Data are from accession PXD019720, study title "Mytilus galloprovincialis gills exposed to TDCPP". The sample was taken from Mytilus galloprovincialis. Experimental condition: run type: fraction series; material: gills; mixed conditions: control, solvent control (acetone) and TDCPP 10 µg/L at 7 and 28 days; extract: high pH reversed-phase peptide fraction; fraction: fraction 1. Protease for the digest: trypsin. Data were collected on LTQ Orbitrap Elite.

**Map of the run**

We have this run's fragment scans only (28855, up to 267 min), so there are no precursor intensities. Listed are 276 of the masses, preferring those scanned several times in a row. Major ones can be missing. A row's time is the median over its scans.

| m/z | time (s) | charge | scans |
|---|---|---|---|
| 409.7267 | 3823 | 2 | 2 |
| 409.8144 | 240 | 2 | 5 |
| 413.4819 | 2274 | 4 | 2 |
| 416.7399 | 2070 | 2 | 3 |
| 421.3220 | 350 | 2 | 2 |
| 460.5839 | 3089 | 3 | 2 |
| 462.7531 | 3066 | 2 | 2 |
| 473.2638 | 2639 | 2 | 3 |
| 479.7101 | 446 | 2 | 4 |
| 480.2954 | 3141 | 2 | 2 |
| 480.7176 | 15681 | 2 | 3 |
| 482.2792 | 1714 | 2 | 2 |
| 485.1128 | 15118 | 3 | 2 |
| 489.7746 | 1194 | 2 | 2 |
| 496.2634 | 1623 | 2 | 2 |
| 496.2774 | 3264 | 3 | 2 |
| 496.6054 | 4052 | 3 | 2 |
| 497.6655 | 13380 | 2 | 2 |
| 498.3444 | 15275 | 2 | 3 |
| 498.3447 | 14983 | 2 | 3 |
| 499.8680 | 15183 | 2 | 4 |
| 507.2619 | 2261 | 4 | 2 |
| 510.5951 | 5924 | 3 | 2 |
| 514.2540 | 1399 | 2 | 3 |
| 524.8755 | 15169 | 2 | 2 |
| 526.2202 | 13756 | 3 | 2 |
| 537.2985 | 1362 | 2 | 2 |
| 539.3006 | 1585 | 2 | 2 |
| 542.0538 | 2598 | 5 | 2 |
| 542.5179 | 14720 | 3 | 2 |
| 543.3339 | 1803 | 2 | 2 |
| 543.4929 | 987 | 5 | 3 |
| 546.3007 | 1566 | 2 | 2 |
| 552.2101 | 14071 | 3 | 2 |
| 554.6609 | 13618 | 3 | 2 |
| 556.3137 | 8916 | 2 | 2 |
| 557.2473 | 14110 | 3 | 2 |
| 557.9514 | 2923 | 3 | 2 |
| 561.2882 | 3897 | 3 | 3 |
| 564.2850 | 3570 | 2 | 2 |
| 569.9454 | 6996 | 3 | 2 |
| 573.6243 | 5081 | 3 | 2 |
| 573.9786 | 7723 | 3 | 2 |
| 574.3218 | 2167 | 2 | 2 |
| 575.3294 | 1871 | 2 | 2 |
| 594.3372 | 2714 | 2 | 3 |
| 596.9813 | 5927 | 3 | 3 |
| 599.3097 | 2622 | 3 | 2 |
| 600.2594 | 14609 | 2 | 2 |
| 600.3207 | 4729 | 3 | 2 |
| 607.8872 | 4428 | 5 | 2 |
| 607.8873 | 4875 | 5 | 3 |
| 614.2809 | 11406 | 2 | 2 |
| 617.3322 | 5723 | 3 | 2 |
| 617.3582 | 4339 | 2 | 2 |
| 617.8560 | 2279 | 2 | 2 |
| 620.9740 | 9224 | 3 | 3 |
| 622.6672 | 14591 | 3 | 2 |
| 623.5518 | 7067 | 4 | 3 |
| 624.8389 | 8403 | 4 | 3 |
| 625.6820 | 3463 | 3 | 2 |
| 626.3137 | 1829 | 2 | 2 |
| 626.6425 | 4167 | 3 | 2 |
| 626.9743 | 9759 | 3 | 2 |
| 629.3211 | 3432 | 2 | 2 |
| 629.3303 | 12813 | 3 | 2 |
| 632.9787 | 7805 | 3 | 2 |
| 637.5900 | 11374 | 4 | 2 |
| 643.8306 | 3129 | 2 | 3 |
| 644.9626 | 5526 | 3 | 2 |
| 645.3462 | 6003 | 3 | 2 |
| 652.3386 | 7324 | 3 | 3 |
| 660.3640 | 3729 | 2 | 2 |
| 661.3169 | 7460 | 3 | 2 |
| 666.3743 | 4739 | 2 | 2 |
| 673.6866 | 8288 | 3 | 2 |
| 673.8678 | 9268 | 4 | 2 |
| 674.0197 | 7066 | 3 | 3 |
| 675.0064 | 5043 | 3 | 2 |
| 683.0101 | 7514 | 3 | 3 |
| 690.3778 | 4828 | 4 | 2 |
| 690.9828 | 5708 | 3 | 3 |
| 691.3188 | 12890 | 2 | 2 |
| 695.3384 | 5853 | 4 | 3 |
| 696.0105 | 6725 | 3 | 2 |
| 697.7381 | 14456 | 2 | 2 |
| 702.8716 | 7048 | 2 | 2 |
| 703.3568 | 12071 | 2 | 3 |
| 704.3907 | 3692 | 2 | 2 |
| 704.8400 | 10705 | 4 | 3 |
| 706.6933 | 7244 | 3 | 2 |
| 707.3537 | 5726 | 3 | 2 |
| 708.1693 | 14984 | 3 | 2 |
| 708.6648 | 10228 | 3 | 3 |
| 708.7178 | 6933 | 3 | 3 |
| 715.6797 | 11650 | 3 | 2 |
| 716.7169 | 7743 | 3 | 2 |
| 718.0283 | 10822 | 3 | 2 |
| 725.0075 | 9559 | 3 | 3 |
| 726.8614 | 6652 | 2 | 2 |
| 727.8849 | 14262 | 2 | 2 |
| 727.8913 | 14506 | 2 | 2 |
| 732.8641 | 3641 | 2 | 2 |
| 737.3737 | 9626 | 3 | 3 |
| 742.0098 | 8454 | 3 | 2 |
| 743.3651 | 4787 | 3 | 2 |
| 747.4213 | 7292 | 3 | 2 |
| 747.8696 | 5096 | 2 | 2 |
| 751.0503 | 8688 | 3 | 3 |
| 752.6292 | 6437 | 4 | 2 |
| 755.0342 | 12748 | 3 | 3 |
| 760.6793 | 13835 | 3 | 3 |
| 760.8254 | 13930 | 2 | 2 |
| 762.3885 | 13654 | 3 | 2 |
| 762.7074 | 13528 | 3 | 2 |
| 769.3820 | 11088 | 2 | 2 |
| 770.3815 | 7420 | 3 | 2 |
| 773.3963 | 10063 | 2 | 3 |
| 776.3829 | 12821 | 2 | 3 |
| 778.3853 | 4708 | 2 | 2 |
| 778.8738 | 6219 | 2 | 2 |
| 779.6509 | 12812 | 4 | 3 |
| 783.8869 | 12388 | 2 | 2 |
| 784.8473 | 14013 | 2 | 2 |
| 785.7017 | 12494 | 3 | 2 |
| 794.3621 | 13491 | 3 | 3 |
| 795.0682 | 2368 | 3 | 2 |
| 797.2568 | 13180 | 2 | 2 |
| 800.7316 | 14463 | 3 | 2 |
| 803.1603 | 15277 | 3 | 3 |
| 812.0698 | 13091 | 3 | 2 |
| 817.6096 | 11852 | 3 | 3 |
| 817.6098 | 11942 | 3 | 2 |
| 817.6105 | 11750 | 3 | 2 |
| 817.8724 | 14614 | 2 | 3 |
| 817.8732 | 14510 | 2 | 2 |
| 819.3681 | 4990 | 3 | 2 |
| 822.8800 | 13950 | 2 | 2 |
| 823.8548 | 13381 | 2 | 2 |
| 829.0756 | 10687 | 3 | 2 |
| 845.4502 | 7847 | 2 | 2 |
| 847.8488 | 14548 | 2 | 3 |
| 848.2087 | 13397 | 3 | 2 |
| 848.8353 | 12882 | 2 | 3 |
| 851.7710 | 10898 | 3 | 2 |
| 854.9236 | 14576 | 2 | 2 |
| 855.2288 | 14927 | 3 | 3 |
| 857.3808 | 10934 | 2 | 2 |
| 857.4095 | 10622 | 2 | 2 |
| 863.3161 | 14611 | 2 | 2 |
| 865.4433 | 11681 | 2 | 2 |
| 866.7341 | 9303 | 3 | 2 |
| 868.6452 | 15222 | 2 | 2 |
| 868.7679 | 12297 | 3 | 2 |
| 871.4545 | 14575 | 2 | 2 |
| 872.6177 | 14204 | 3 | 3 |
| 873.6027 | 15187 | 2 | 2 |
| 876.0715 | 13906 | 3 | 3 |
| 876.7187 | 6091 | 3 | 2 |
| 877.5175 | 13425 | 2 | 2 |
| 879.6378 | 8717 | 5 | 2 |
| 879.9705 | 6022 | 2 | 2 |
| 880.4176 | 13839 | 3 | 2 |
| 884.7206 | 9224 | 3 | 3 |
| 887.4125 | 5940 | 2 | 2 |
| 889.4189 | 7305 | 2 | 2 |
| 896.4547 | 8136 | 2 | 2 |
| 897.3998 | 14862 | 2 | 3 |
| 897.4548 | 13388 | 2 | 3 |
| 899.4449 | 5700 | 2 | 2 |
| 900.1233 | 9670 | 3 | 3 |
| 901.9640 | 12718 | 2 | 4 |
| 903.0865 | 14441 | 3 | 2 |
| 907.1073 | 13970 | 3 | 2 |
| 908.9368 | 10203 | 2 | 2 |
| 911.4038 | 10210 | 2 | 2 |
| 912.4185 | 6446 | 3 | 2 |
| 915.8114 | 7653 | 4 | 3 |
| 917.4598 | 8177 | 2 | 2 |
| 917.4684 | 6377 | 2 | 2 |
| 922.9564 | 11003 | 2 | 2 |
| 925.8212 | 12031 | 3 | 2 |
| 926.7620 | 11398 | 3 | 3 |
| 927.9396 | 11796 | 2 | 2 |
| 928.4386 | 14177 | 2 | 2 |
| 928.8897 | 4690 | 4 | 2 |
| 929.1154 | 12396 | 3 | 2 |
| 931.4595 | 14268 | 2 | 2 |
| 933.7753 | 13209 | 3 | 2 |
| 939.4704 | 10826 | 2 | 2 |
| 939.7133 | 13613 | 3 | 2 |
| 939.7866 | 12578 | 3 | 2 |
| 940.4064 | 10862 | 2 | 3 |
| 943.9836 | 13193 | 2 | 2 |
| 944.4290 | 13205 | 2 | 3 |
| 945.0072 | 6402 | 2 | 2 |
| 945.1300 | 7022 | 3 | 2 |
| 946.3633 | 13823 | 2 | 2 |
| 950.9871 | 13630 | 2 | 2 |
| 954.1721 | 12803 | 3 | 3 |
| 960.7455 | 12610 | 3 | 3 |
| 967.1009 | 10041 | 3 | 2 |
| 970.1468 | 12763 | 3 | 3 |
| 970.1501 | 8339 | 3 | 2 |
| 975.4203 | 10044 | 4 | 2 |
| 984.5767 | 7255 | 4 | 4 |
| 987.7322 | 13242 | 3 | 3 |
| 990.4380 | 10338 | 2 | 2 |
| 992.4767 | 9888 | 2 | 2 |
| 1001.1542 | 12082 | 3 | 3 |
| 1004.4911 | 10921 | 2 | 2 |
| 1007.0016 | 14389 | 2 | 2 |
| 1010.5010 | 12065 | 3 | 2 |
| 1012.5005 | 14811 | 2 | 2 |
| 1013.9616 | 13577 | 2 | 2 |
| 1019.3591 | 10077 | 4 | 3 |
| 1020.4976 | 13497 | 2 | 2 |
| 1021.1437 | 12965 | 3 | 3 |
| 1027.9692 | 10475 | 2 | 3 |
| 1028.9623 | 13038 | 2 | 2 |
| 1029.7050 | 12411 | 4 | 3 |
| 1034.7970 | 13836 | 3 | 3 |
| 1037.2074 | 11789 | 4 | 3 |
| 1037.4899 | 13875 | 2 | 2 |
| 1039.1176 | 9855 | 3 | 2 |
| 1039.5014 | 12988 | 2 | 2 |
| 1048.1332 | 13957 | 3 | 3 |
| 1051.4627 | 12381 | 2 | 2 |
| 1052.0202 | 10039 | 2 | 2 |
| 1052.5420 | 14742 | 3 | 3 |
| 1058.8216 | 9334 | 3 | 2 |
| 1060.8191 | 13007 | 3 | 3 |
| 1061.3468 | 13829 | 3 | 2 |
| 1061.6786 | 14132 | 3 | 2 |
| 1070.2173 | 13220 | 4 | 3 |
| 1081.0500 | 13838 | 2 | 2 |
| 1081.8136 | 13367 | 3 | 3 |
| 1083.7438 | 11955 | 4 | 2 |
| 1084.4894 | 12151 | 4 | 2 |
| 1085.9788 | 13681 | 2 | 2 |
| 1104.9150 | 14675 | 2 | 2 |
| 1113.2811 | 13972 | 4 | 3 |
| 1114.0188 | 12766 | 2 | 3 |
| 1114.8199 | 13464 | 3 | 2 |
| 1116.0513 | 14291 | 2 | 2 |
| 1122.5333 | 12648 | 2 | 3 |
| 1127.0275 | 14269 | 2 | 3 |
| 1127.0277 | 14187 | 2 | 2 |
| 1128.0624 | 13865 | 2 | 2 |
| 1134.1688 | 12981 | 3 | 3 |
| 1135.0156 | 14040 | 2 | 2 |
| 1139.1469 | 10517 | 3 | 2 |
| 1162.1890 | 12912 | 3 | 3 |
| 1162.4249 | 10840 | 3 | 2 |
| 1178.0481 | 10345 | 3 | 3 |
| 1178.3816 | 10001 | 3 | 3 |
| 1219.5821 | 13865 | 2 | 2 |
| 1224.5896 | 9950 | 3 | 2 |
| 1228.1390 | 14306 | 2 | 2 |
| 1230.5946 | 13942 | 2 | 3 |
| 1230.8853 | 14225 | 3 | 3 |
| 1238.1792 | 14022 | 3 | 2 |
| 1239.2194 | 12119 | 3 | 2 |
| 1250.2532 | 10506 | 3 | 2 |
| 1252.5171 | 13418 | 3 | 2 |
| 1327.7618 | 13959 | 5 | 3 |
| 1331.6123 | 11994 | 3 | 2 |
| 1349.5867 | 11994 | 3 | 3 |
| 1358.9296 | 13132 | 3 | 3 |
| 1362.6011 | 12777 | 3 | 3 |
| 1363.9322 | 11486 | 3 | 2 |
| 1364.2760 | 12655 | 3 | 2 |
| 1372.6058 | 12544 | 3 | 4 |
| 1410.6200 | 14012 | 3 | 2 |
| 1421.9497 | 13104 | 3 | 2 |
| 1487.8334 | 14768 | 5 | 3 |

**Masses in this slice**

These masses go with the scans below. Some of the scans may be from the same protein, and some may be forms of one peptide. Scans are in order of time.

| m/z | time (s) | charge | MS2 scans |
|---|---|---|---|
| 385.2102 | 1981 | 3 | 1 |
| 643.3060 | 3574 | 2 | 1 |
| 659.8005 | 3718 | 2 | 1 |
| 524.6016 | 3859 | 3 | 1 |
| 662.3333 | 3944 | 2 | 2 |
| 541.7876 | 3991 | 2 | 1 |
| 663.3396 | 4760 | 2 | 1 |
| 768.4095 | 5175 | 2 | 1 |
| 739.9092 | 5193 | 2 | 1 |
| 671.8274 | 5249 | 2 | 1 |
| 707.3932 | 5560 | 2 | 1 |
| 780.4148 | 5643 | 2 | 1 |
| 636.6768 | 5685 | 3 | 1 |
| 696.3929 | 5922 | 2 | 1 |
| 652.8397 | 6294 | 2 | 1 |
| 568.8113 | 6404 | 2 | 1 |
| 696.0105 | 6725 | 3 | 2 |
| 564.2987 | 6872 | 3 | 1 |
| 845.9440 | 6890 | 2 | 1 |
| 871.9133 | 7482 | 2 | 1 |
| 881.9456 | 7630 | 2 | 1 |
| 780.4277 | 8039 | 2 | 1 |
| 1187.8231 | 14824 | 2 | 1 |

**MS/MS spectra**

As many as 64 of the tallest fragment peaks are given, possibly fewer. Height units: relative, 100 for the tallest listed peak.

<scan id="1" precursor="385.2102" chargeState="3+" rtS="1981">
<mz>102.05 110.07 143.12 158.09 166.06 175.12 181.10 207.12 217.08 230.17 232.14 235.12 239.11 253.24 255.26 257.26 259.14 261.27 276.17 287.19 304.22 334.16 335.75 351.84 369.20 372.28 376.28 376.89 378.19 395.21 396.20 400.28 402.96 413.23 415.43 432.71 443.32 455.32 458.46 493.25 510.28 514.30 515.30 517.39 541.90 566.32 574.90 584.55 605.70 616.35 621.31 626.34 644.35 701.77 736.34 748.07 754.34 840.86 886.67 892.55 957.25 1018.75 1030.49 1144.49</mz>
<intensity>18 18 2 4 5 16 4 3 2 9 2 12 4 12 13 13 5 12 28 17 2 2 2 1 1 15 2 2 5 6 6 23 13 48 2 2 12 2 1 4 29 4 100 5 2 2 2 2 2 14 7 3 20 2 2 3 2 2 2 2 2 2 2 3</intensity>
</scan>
Putative IDs:
1) [TMT6plex]-GLDEPHTR - 0.99
Interpreted peaks: 175.12 y1, 276.17 y2, 413.23 y3, 510.28 y4, 754.34 y6, 287.19 b1, 400.28 b2, 515.30 b3, 644.35 b4, 158.09 y1-17, 259.14 y2-17, 395.21 y3-18, 396.20 y3-17, 493.25 y4-17, 621.31 y5-18, 736.34 y6-18, 626.34 b4-18, 372.28 a2, 616.35 a4, 207.12 int. PH-28, 235.12 int. PH, 239.11 int. HT, 102.05 imm(E), 110.07 imm(H), 230.17 tag ion

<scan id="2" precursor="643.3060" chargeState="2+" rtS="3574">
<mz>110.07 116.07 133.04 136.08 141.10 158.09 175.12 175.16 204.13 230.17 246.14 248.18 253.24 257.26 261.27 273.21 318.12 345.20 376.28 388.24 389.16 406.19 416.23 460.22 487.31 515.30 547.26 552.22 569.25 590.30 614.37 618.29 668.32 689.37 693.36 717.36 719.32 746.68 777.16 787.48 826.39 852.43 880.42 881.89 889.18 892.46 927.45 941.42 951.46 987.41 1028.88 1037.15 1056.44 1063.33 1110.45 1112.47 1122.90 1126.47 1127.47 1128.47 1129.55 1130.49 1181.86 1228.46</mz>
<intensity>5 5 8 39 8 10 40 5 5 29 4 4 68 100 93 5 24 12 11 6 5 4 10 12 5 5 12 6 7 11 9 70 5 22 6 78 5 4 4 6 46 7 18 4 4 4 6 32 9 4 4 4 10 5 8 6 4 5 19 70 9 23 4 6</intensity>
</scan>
Putative IDs:
1) [TMT6plex]-DDSAVYAC[Carbamidomethyl]R - 0.99
Interpreted peaks: 175.12 y1, 406.19 y3, 569.25 y4, 668.32 y5, 826.39 y7, 941.42 y8, 345.20 b1, 460.22 b2, 547.26 b3, 618.29 b4, 717.36 b5, 880.42 b6, 951.46 b7, 158.09 y1-17, 318.12 y2-17, 389.16 y3-17, 552.22 y4-17, 590.30 a4, 689.37 a5, 852.43 a6, 133.04 imm(C(cam)), 136.08 imm(Y), 230.17 tag ion

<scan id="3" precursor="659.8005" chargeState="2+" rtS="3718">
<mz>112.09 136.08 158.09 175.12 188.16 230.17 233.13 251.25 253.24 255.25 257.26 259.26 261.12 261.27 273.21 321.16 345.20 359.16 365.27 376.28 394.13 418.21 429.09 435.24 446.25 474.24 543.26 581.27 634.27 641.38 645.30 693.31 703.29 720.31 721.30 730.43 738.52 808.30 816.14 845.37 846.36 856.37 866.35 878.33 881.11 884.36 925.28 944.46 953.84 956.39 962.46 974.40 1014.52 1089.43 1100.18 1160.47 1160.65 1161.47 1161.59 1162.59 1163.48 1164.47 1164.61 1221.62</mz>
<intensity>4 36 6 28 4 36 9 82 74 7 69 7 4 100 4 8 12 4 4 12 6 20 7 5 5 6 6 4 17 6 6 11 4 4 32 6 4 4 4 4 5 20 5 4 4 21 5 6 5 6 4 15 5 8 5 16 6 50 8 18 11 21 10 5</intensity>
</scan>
Putative IDs:
1) [TMT6plex]-DEC[Carbamidomethyl]SYPYR - 0.99
Interpreted peaks: 175.12 y1, 435.24 y3, 845.37 y6, 974.40 y7, 345.20 b1, 474.24 b2, 634.27 b3, 721.30 b4, 884.36 b5, 158.09 y1-17, 321.16 y2-17, 418.21 y3-17, 581.27 y4-17, 956.39 y7-18, 703.29 b4-18, 866.35 b5-18, 446.25 a2, 693.31 a4, 856.37 a5, 112.09 imm(R-17), 136.08 imm(Y), 230.17 tag ion

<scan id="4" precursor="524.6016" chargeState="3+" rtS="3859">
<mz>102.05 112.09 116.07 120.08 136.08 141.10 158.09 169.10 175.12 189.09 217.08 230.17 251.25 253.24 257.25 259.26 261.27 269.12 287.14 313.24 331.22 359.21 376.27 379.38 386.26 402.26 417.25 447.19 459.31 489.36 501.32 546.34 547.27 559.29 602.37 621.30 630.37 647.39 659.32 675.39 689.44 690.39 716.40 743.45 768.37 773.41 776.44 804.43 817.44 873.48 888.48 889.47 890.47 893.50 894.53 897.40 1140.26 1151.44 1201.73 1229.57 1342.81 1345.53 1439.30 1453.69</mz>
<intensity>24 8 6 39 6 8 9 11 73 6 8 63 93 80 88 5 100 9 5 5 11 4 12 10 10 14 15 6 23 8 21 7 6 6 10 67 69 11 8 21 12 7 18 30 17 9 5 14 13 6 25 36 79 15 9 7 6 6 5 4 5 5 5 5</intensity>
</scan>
Putative IDs:
1) TK[TMT6plex]SEEFPAYDR - 0.99
Interpreted peaks: 175.12 y1, 621.30 y5, 768.37 y6, 897.40 y7, 459.31 b2, 546.34 b3, 675.39 b4, 804.43 b5, 158.09 y1-17, 647.39 a4, 776.44 a5, 447.19 int. PAYD, 102.05 imm(E), 112.09 imm(R-17), 120.08 imm(F), 136.08 imm(Y), 230.17 tag ion

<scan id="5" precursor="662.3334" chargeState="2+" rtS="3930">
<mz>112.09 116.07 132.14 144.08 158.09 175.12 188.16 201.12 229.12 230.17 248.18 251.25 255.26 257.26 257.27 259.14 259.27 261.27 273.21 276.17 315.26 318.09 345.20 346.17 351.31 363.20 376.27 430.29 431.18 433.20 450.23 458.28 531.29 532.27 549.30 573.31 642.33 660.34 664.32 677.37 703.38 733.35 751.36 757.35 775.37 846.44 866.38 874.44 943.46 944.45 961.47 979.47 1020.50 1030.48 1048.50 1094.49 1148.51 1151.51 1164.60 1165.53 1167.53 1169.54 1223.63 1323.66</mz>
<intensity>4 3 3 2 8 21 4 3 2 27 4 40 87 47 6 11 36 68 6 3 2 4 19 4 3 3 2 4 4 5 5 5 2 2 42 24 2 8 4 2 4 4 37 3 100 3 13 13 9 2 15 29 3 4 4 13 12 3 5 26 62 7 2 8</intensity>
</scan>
Putative IDs:
1) [TMT6plex]-DLDSDVSSTR - 0.99
Interpreted peaks: 175.12 y1, 276.17 y2, 363.20 y3, 450.23 y4, 549.30 y5, 664.32 y6, 751.36 y7, 866.38 y8, 979.47 y9, 345.20 b1, 458.28 b2, 573.31 b3, 660.34 b4, 775.37 b5, 874.44 b6, 961.47 b7, 1048.50 b8, 158.09 y1-17, 259.14 y2-17, 346.17 y3-17, 433.20 y4-17, 531.29 y5-18, 532.27 y5-17, 733.35 y7-18, 642.33 b4-18, 757.35 b5-18, 943.46 b7-18, 1030.48 b8-18, 430.29 a2, 846.44 a6, 1020.50 a8, 1323.66 p, 201.12 int. LD-28, 229.12 int. LD, 318.09 int. DSD, 431.18 int. LDSD, 112.09 imm(R-17), 230.17 tag ion

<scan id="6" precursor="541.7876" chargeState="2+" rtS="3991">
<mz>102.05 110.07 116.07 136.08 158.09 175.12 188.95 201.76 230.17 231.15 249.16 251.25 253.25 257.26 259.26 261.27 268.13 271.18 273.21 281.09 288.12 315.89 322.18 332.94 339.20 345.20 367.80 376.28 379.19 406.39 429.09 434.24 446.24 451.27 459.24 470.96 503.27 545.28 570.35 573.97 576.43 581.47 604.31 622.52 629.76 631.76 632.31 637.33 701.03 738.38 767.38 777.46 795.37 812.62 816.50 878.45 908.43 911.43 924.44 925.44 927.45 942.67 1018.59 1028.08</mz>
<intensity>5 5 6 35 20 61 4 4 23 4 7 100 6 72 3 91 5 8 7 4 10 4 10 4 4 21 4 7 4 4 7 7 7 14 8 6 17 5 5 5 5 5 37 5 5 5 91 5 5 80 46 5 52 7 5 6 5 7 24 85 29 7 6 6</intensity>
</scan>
Putative IDs:
1) [TMT6plex]-DTGEYLR - 0.80
Interpreted peaks: 175.12 y1, 451.27 y3, 637.33 y5, 738.38 y6, 345.20 b1, 446.24 b2, 503.27 b3, 632.31 b4, 795.37 b5, 158.09 y1-17, 271.18 y2-17, 434.24 y3-17, 604.31 a4, 767.38 a5, 288.12 int. TGE, 102.05 imm(E), 136.08 imm(Y), 230.17 tag ion

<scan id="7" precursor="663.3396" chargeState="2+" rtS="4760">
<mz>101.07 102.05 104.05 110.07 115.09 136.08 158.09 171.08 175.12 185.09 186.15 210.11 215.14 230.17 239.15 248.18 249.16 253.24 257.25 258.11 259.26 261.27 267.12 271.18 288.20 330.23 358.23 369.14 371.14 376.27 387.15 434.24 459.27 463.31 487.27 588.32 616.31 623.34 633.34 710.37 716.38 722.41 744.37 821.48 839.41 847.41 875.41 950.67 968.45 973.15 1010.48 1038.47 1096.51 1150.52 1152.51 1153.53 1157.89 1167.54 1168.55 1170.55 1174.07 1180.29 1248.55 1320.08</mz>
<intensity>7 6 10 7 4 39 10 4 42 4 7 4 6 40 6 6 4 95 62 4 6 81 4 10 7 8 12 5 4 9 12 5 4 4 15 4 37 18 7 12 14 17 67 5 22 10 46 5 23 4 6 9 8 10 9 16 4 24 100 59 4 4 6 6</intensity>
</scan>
Putative IDs:
1) [TMT6plex]-QEEQMYLR - 0.99
Interpreted peaks: 175.12 y1, 288.20 y2, 710.37 y5, 839.41 y6, 968.45 y7, 358.23 b1, 487.27 b2, 616.31 b3, 744.37 b4, 875.41 b5, 1038.47 b6, 158.09 y1-17, 271.18 y2-17, 434.24 y3-17, 330.23 a1, 459.27 a2, 588.32 a3, 716.38 a4, 1010.48 a6, 369.14 int. EEQ-18, 387.15 int. EEQ, 101.07 imm(Q), 102.05 imm(E), 104.05 imm(M), 136.08 imm(Y), 230.17 tag ion

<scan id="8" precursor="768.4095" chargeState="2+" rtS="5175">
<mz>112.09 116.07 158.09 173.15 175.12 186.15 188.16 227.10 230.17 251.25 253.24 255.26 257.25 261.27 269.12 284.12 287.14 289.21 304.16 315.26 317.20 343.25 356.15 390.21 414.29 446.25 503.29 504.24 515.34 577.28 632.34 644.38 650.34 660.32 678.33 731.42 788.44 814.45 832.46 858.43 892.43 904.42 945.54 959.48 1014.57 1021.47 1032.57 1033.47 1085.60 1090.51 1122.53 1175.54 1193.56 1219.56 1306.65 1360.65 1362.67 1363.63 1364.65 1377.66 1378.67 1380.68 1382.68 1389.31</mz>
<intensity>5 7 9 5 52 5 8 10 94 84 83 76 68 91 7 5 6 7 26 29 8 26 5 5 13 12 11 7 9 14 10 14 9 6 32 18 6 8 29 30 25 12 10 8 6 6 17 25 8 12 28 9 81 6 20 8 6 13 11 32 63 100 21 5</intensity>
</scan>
Putative IDs:
1) [TMT6plex]-IATESTLSAEER - 0.99
Interpreted peaks: 175.12 y1, 304.16 y2, 504.24 y4, 892.43 y8, 1021.47 y9, 1122.53 y10, 1193.56 y11, 343.25 b1, 414.29 b2, 515.34 b3, 644.38 b4, 731.42 b5, 832.46 b6, 945.54 b7, 1032.57 b8, 158.09 y1-17, 287.14 y2-17, 1175.54 y11-18, 814.45 b6-18, 1014.57 b8-18, 1085.60 b9-18, 315.26 a1, 112.09 imm(R-17), 230.17 tag ion

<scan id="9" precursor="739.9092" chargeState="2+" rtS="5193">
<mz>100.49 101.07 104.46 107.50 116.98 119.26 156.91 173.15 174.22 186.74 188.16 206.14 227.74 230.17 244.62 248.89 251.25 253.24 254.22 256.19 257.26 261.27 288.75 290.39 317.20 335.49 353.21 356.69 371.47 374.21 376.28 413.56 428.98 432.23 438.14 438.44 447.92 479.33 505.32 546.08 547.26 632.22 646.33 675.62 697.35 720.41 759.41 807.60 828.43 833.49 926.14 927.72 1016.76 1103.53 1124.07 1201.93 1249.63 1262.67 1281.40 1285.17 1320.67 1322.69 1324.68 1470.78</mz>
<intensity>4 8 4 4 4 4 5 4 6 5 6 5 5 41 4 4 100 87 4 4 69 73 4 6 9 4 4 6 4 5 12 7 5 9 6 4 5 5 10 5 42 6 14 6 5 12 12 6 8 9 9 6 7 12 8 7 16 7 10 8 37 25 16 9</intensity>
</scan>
Putative IDs:
1) [TMT6plex]-SDDVLSQEK[TMT6plex] - 0.99
Interpreted peaks: 376.28 y1, 505.32 y2, 720.41 y4, 833.49 y5, 317.20 b1, 432.23 b2, 547.26 b3, 646.33 b4, 759.41 b5, 1103.53 b8, 828.43 b6-18, 101.07 imm(Q), 230.17 tag ion

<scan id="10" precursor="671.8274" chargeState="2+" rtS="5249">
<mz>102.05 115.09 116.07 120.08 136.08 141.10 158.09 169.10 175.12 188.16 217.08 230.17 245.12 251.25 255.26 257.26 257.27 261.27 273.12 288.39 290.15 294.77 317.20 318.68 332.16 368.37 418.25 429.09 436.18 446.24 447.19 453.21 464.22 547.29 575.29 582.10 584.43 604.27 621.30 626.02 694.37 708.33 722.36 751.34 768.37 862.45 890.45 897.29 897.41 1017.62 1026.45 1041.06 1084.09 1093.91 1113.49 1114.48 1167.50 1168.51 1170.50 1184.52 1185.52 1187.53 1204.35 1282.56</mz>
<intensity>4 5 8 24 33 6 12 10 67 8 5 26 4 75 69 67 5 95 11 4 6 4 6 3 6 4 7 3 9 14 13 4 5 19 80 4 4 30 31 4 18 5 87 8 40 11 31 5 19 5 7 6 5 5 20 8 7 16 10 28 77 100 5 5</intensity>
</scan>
Against scan 4, the neutral mass is about 229.14 Da lighter. Shared peaks include that scan's y1, y5, y6 and y7. Shifted by that mass: scan 4's b3 to 317.20 (b1 here), b4 to 446.24 (b2 here), b5 to 575.29 (b3 here).
Putative IDs:
1) [TMT6plex]-SEEFPAYDR - 0.99
Interpreted peaks: 175.12 y1, 290.15 y2, 453.21 y3, 621.30 y5, 768.37 y6, 897.41 y7, 1026.45 y8, 317.20 b1, 446.24 b2, 575.29 b3, 722.36 b4, 890.45 b6, 158.09 y1-17, 273.12 y2-17, 436.18 y3-17, 604.27 y5-17, 751.34 y6-17, 418.25 a2, 547.29 a3, 862.45 a6, 141.10 int. PA-28, 169.10 int. PA, 332.16 int. PAY, 447.19 int. PAYD, 102.05 imm(E), 120.08 imm(F), 136.08 imm(Y), 230.17 tag ion

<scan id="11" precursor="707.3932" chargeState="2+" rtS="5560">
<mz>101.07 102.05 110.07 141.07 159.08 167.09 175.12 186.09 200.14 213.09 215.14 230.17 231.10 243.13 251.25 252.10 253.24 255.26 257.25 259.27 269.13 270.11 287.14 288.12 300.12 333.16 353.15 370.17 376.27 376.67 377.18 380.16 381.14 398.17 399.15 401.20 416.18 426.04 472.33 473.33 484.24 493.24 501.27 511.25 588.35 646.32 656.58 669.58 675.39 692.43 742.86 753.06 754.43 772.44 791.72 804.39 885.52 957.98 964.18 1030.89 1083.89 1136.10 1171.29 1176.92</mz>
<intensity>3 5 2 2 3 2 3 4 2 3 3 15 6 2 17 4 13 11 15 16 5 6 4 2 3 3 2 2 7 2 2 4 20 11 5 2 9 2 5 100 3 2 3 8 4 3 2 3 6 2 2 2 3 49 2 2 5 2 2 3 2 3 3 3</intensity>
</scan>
Putative IDs:
1) QGTELIPSDPK[TMT6plex] - 0.99
Interpreted peaks: 376.27 y1, 473.33 y2, 588.35 y3, 675.39 y4, 772.44 y5, 885.52 y6, 186.09 b2, 287.14 b3, 416.18 b4, 754.43 y5-18, 269.13 b3-18, 270.11 b3-17, 398.17 b4-18, 399.15 b4-17, 511.25 b5-18, 101.07 a1, 141.07 int. GT-18, 159.08 int. GT, 213.09 int. DP, 215.14 int. EL-28, 231.10 int. TE, 243.13 int. EL, 288.12 int. GTE, 300.12 int. PSD, 401.20 int. GTEL, 102.05 imm(E), 230.17 tag ion

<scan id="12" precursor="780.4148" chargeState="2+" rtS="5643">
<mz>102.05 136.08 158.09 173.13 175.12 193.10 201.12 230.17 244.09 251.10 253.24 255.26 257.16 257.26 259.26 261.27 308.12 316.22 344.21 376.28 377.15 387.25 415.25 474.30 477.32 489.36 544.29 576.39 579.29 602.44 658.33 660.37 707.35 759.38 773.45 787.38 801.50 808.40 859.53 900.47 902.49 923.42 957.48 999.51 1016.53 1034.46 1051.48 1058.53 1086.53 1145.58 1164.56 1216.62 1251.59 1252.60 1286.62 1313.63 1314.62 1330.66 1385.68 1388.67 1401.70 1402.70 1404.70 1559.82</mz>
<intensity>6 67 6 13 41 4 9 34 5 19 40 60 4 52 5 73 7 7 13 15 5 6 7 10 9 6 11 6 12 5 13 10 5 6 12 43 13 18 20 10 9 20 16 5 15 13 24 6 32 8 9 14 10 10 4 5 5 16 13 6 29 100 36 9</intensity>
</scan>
Putative IDs:
1) [TMT6plex]-NAENELGEVTVR - 0.99
Interpreted peaks: 175.12 y1, 474.30 y4, 660.37 y6, 773.45 y7, 902.49 y8, 1016.53 y9, 1145.58 y10, 1216.62 y11, 344.21 b1, 415.25 b2, 544.29 b3, 658.33 b4, 787.38 b5, 900.47 b6, 957.48 b7, 1086.53 b8, 158.09 y1-17, 257.16 y2-17, 999.51 y9-17, 316.22 a1, 387.25 a2, 759.38 a5, 1058.53 a8, 1559.82 p, 102.05 imm(E), 230.17 tag ion

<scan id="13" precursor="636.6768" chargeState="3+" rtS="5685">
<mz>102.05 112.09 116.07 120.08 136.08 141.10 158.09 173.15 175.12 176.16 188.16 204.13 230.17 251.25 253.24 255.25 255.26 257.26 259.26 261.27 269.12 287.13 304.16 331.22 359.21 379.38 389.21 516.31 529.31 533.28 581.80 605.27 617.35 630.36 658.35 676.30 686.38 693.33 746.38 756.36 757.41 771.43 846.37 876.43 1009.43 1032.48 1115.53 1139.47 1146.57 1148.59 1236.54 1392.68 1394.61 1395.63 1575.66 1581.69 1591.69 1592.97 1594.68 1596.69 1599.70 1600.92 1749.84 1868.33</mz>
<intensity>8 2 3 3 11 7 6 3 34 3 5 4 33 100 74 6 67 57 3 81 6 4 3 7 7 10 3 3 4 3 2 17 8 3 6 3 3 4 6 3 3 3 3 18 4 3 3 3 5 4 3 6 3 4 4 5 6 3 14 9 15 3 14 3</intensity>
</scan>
Putative IDs:
1) [TMT6plex]-EMDAK[TMT6plex]EETVLER - 0.90
Interpreted peaks: 175.12 y1, 304.16 y2, 516.31 y4, 617.35 y5, 359.21 b1, 605.27 b3, 676.30 b4, 581.80 b6^2, 1392.68 b8, 746.38 b9^2, 158.09 y1-17, 287.13 y2-17, 331.22 a1, 102.05 imm(E), 112.09 imm(R-17)

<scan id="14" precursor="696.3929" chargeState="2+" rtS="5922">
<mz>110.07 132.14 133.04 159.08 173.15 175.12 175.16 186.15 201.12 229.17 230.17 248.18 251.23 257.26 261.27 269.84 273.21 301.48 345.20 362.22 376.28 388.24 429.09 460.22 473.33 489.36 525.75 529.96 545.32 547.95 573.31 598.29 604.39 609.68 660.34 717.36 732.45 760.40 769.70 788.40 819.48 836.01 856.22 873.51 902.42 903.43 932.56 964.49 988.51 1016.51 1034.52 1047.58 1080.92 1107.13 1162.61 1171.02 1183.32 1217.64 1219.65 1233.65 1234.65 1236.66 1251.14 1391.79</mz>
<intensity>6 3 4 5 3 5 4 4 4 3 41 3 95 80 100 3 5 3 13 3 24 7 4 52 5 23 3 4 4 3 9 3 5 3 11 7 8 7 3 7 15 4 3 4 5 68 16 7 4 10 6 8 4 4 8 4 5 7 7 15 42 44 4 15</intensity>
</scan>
Putative IDs:
1) [TMT6plex]-DDSLQDIK[TMT6plex] - 0.55
2) [TMT6plex]-DDLSQDIK[TMT6plex] - 0.40
The peaks leave doubt about the order of one residue pair.
Interpreted peaks, assuming the first: 376.28 y1, 489.36 y2, 604.39 y3, 732.45 y4, 932.56 y6, 1047.58 y7, 345.20 b1, 460.22 b2, 660.34 b4, 788.40 b5, 903.43 b6, 1016.51 b7, 760.40 a5, 988.51 a7, 1391.79 p, 230.17 tag ion

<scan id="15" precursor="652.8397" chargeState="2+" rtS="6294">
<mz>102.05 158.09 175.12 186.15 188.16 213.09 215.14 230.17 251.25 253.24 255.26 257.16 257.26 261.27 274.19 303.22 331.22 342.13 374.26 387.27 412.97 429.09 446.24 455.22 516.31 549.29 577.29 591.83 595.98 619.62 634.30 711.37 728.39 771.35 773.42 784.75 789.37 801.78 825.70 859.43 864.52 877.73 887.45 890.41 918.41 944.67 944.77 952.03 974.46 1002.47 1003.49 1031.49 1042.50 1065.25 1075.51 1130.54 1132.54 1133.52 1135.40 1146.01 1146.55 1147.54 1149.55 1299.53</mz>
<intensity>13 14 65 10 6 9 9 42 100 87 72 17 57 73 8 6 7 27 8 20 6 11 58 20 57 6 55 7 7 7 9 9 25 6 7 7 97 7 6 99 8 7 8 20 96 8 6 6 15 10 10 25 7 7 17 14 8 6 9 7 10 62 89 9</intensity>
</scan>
Putative IDs:
1) [TMT6plex]-TDMPDELVR - 0.99
Interpreted peaks: 175.12 y1, 274.19 y2, 387.27 y3, 516.31 y4, 728.39 y6, 859.43 y7, 974.46 y8, 331.22 b1, 446.24 b2, 577.29 b3, 789.37 b5, 918.41 b6, 1031.49 b7, 158.09 y1-17, 257.16 y2-17, 711.37 y6-17, 771.35 b5-18, 303.22 a1, 549.29 a3, 890.41 a6, 1003.49 a7, 213.09 int. PD, 342.13 int. PDE, 455.22 int. PDEL, 102.05 imm(E), 230.17 tag ion

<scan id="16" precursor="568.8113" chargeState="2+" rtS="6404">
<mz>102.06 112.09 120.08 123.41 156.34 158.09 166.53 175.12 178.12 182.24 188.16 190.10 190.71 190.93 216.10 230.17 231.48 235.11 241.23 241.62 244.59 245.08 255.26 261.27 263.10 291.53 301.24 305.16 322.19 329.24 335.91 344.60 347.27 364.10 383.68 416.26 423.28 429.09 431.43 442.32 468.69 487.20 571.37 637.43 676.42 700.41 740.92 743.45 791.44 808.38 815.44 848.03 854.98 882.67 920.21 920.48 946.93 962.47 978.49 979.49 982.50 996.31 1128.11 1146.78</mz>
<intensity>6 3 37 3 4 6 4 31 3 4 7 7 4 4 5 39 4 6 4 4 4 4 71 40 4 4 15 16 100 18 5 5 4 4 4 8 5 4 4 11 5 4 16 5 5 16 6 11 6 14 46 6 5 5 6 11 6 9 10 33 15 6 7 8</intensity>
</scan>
Putative IDs:
1) [TMT6plex]-VLEEDFR - 0.85
Interpreted peaks: 175.12 y1, 322.19 y2, 808.38 y6, 329.24 b1, 442.32 b2, 571.37 b3, 700.41 b4, 815.44 b5, 158.09 y1-17, 305.16 y2-17, 301.24 a1, 235.11 int. DF-28, 245.08 int. ED, 263.10 int. DF, 487.20 int. LEED, 102.06 imm(E), 112.09 imm(R-17), 120.08 imm(F), 230.17 tag ion

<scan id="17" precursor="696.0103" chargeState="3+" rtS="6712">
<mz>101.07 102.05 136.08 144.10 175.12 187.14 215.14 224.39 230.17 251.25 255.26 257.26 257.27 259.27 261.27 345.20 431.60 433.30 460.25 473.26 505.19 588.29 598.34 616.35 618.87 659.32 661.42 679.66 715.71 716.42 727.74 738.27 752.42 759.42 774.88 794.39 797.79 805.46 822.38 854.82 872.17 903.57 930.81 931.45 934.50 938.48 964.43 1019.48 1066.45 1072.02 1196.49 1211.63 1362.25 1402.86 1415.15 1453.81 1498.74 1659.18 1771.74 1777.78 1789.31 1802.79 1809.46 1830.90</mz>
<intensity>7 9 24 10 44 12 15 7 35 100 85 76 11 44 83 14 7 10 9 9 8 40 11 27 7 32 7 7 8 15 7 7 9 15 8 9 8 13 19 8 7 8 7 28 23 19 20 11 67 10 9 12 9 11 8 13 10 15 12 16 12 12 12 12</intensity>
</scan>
Putative IDs:
1) [TMT6plex]-DQDAYEDMIDEK[TMT6plex]R - 0.99
Interpreted peaks: 175.12 y1, 661.42 y3, 1498.74 y10, 345.20 b1, 473.26 b2, 588.29 b3, 659.32 b4, 822.38 b5, 1066.45 b7, 759.42 y4-17, 794.39 a5, 101.07 imm(Q), 102.05 imm(E), 136.08 imm(Y), 230.17 tag ion

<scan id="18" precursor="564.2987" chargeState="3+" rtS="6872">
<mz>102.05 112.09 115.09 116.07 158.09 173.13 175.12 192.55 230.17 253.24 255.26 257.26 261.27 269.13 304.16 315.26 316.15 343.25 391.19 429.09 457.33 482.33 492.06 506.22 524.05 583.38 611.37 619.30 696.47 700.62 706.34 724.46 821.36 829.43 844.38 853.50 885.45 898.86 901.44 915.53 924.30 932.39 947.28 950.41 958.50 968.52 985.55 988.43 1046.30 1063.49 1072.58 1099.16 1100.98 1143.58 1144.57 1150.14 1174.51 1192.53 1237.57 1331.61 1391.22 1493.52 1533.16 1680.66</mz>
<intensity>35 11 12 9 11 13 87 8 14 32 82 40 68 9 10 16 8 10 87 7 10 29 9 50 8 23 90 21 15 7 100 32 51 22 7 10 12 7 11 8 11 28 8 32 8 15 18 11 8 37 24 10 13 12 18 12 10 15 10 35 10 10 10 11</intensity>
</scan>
Putative IDs:
1) [TMT6plex]-IRELEDSLDSER - 0.99
Interpreted peaks: 175.12 y1, 304.16 y2, 391.19 y3, 506.22 y4, 619.30 y5, 706.34 y6, 821.36 y7, 950.41 y8, 1063.49 y9, 1192.53 y10, 343.25 b1, 985.55 b6, 1072.58 b7, 158.09 y1-17, 932.39 y8-18, 1331.61 y11-17, 482.33 b2-17, 611.37 b3-17, 724.46 b4-17, 853.50 b5-17, 968.52 b6-17, 315.26 a1, 316.15 int. DSL, 102.05 imm(E), 112.09 imm(R-17), 230.17 tag ion

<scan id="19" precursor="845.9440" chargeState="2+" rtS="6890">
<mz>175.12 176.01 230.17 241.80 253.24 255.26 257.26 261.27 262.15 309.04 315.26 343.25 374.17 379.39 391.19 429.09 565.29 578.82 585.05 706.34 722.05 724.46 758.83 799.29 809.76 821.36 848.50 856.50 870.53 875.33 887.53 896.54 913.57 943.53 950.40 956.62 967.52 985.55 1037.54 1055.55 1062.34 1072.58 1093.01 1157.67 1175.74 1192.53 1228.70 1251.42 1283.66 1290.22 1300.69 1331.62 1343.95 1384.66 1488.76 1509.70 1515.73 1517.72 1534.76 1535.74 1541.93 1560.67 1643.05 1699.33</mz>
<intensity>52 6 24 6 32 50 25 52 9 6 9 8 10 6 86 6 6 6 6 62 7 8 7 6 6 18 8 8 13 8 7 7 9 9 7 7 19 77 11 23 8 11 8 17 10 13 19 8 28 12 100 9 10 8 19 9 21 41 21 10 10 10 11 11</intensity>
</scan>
The same neutral mass as scan 18, at another charge and at about the same time. Shared peaks include that scan's b1, b6, b7, y1, y3, y6, y7 and y10.
Putative IDs:
1) [TMT6plex]-IRELEDSLDSER - 0.99
Interpreted peaks: 175.12 y1, 391.19 y3, 706.34 y6, 821.36 y7, 1192.53 y10, 343.25 b1, 870.53 b5, 985.55 b6, 1072.58 b7, 1300.69 b9, 374.17 y3-17, 1331.62 y11-17, 724.46 b4-17, 1055.55 b7-17, 1283.66 b9-17, 315.26 a1, 230.17 tag ion

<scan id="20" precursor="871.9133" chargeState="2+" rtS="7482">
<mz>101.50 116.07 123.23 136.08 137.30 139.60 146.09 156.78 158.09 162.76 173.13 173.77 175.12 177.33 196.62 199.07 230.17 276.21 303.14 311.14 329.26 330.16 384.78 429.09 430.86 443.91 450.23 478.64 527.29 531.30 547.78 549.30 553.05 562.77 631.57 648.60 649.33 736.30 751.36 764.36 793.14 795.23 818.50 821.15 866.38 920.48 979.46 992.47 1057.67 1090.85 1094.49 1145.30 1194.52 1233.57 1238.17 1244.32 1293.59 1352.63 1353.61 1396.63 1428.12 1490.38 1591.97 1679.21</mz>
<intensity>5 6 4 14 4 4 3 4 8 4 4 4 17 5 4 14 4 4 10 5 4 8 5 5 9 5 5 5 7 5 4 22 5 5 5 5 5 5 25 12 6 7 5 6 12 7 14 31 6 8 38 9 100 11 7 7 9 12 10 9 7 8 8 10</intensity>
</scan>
Relative to scan 5, this peptide measures about 419.16 Da heavier. Recurring here: scan 5's y1, y4, y5, y7, y8 and y9. Moved by the same mass: that scan's b1 to 764.36 (b6 here), b3 to 992.47 (b8 here), b5 to 1194.52 (b10 here), b6 to 1293.59 (b11 here).
Putative IDs:
1) [Acetyl]-SSLYRDLDSDVSSTR - 0.99
Interpreted peaks: 175.12 y1, 450.23 y4, 549.30 y5, 751.36 y7, 866.38 y8, 979.46 y9, 1094.49 y10, 330.16 b3, 649.33 b5, 764.36 b6, 992.47 b8, 1194.52 b10, 1293.59 b11, 158.09 y1-17, 531.30 y5-18, 1233.57 y11-17, 1396.63 y12-17, 199.07 b2-18, 136.08 imm(Y)

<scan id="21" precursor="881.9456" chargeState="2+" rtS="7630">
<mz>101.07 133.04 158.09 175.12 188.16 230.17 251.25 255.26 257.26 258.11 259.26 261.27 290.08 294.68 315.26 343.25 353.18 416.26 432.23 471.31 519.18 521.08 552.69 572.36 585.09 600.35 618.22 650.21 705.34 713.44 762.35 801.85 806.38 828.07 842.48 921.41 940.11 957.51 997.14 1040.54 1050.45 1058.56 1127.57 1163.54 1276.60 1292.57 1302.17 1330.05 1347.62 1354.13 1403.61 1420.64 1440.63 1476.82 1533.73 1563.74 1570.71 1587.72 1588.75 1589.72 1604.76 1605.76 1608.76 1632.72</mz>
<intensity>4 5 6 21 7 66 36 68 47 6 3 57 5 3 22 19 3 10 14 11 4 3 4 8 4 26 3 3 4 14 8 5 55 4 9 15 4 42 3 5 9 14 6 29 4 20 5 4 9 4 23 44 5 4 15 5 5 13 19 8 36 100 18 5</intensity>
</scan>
Putative IDs:
1) [TMT6plex]-IQELEDTC[Carbamidomethyl]EQLR - 0.99
Interpreted peaks: 175.12 y1, 416.26 y3, 705.34 y5, 806.38 y6, 921.41 y7, 1050.45 y8, 1163.54 y9, 1292.57 y10, 1420.64 y11, 343.25 b1, 471.31 b2, 600.35 b3, 713.44 b4, 842.48 b5, 957.51 b6, 1058.56 b7, 1347.62 b9, 1588.75 b11, 158.09 y1-17, 1403.61 y11-17, 1040.54 b7-18, 315.26 a1, 572.36 a3, 258.11 int. QE, 290.08 int. C[Carbamidomethyl]E, 519.18 int. TC[Carbamidomethyl]EQ, 101.07 imm(Q), 133.04 imm(C(cam)), 230.17 tag ion

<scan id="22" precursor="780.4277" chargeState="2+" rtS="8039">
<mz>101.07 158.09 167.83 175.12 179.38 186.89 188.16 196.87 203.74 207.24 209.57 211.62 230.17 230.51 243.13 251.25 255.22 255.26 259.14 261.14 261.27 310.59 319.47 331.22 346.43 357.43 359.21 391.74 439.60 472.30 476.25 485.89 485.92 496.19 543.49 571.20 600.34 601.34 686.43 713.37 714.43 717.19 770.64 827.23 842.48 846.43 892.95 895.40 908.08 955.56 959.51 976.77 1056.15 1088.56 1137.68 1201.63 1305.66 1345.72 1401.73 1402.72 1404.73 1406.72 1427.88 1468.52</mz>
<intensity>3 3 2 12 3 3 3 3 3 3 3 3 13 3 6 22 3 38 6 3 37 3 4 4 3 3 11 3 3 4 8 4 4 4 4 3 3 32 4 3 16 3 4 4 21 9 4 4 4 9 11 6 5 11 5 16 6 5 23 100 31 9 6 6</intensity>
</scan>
Putative IDs:
1) [TMT6plex]-ELELQLEEATR - 0.99
Interpreted peaks: 175.12 y1, 476.25 y4, 846.43 y7, 959.51 y8, 1088.56 y9, 1201.63 y10, 359.21 b1, 472.30 b2, 601.34 b3, 714.43 b4, 842.48 b5, 955.56 b6, 158.09 y1-17, 259.14 y2-17, 331.22 a1, 686.43 a4, 101.07 imm(Q), 230.17 tag ion

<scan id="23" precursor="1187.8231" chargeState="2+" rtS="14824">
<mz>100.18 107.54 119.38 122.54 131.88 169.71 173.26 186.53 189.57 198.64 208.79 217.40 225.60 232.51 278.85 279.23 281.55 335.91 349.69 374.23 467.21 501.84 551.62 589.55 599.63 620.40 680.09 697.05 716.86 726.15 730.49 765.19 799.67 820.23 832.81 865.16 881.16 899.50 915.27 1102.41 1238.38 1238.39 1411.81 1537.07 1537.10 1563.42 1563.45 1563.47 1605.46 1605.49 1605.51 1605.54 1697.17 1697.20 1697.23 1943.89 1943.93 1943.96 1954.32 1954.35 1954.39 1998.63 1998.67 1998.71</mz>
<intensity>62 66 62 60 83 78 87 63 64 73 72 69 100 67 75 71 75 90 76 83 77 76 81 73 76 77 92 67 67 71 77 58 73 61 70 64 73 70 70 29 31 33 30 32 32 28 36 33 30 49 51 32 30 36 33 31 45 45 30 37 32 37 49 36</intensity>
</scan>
Putative IDs: no reliable match

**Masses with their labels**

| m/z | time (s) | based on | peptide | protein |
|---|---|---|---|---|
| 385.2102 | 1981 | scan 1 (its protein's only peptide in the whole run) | [TMT6plex]-GLDEPHTR | Ig-like domain-containing protein (A0A8B6BVF8) (rests on one peptide) |
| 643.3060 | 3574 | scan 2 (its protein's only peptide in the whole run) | [TMT6plex]-DDSAVYAC[Carbamidomethyl]R | Papilin (A0A8B6GNB5) (rests on one peptide) |
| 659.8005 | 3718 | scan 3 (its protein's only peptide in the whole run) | [TMT6plex]-DEC[Carbamidomethyl]SYPYR | C-type lectin domain-containing protein (A0A8B6F1Y5) (rests on one peptide) |
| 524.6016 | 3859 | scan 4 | TK[TMT6plex]SEEFPAYDR | Microtubule-associated protein Jupiter (A0A8B6CE16) |
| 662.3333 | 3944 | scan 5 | [TMT6plex]-DLDSDVSSTR | Paramyosin (O96064) |
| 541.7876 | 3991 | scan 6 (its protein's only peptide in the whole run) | [TMT6plex]-DTGEYLR (uncertain) | Very long-chain fatty acid transport protein (A0A8B6EA75), if the peptide is right (rests on one peptide) |
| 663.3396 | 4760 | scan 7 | [TMT6plex]-QEEQMYLR | Cilia- and flagella-associated protein 53 (A0A8B6BL13) |
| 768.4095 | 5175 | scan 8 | [TMT6plex]-IATESTLSAEER | Coiled-coil domain-containing protein 39 (A0A8B6DXB5) |
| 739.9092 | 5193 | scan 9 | [TMT6plex]-SDDVLSQEK[TMT6plex] | Coiled-coil domain-containing protein 39 (A0A8B6DXB5) |
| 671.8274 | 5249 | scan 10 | [TMT6plex]-SEEFPAYDR | Microtubule-associated protein Jupiter (A0A8B6CE16) |
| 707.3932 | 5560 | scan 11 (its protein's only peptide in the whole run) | QGTELIPSDPK[TMT6plex] | Glutathione S-transferase (A0A8B6BF20) (rests on one peptide) |
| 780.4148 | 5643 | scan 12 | [TMT6plex]-NAENELGEVTVR | Paramyosin (O96064) |
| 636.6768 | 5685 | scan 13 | [TMT6plex]-EMDAK[TMT6plex]EETVLER | Cilia- and flagella-associated protein 53 (A0A8B6BL13) |
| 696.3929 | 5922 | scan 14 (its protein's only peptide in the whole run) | [TMT6plex]-DDSLQDIK[TMT6plex] (uncertain) | TIR domain-containing protein (A0A8B6CBB9), if the peptide is right (rests on one peptide) |
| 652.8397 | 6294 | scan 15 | [TMT6plex]-TDMPDELVR | Uncharacterized protein (A0A3L5TT80) |
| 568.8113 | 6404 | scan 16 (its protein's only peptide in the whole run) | [TMT6plex]-VLEEDFR | Aggrecan x1 core isoform (A0A3L5TSB6) (rests on one peptide) |
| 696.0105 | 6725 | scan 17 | [TMT6plex]-DQDAYEDMIDEK[TMT6plex]R | Coiled-coil domain-containing protein 39 (A0A8B6DXB5) |
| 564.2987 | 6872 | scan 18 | [TMT6plex]-IRELEDSLDSER | Paramyosin (O96064) |
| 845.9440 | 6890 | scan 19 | [TMT6plex]-IRELEDSLDSER | Paramyosin (O96064) |
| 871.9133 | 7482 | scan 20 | [Acetyl]-SSLYRDLDSDVSSTR | Paramyosin (O96064) |
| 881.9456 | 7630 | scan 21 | [TMT6plex]-IQELEDTC[Carbamidomethyl]EQLR | Paramyosin (O96064) |
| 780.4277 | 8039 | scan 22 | [TMT6plex]-ELELQLEEATR | Paramyosin (O96064) |
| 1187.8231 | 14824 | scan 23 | unassigned | - |

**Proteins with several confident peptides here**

- Scans 4 and 10: 2 peptides of Microtubule-associated protein Jupiter (MGAL_10B036561, A0A8B6CE16). These scans cover residues 474-484 of its 609 residues.
- Scans 5, 12, 18, 19, 20, 21 and 22: 6 peptides of Paramyosin (O96064). These scans cover residues 2-16, 40-51, 322-333, 578-588 and 627-638 of its 864 residues.
- Scans 7 and 13: 2 peptides of Cilia- and flagella-associated protein 53 (MGAL_10B045798, A0A8B6BL13). These scans cover residues 251-270 of its 657 residues.
- Scans 8, 9 and 17: 3 peptides of Coiled-coil domain-containing protein 39 (MGAL_10B087466, A0A8B6DXB5). These scans cover residues 365-376, 582-590 and 770-782 of its 1282 residues.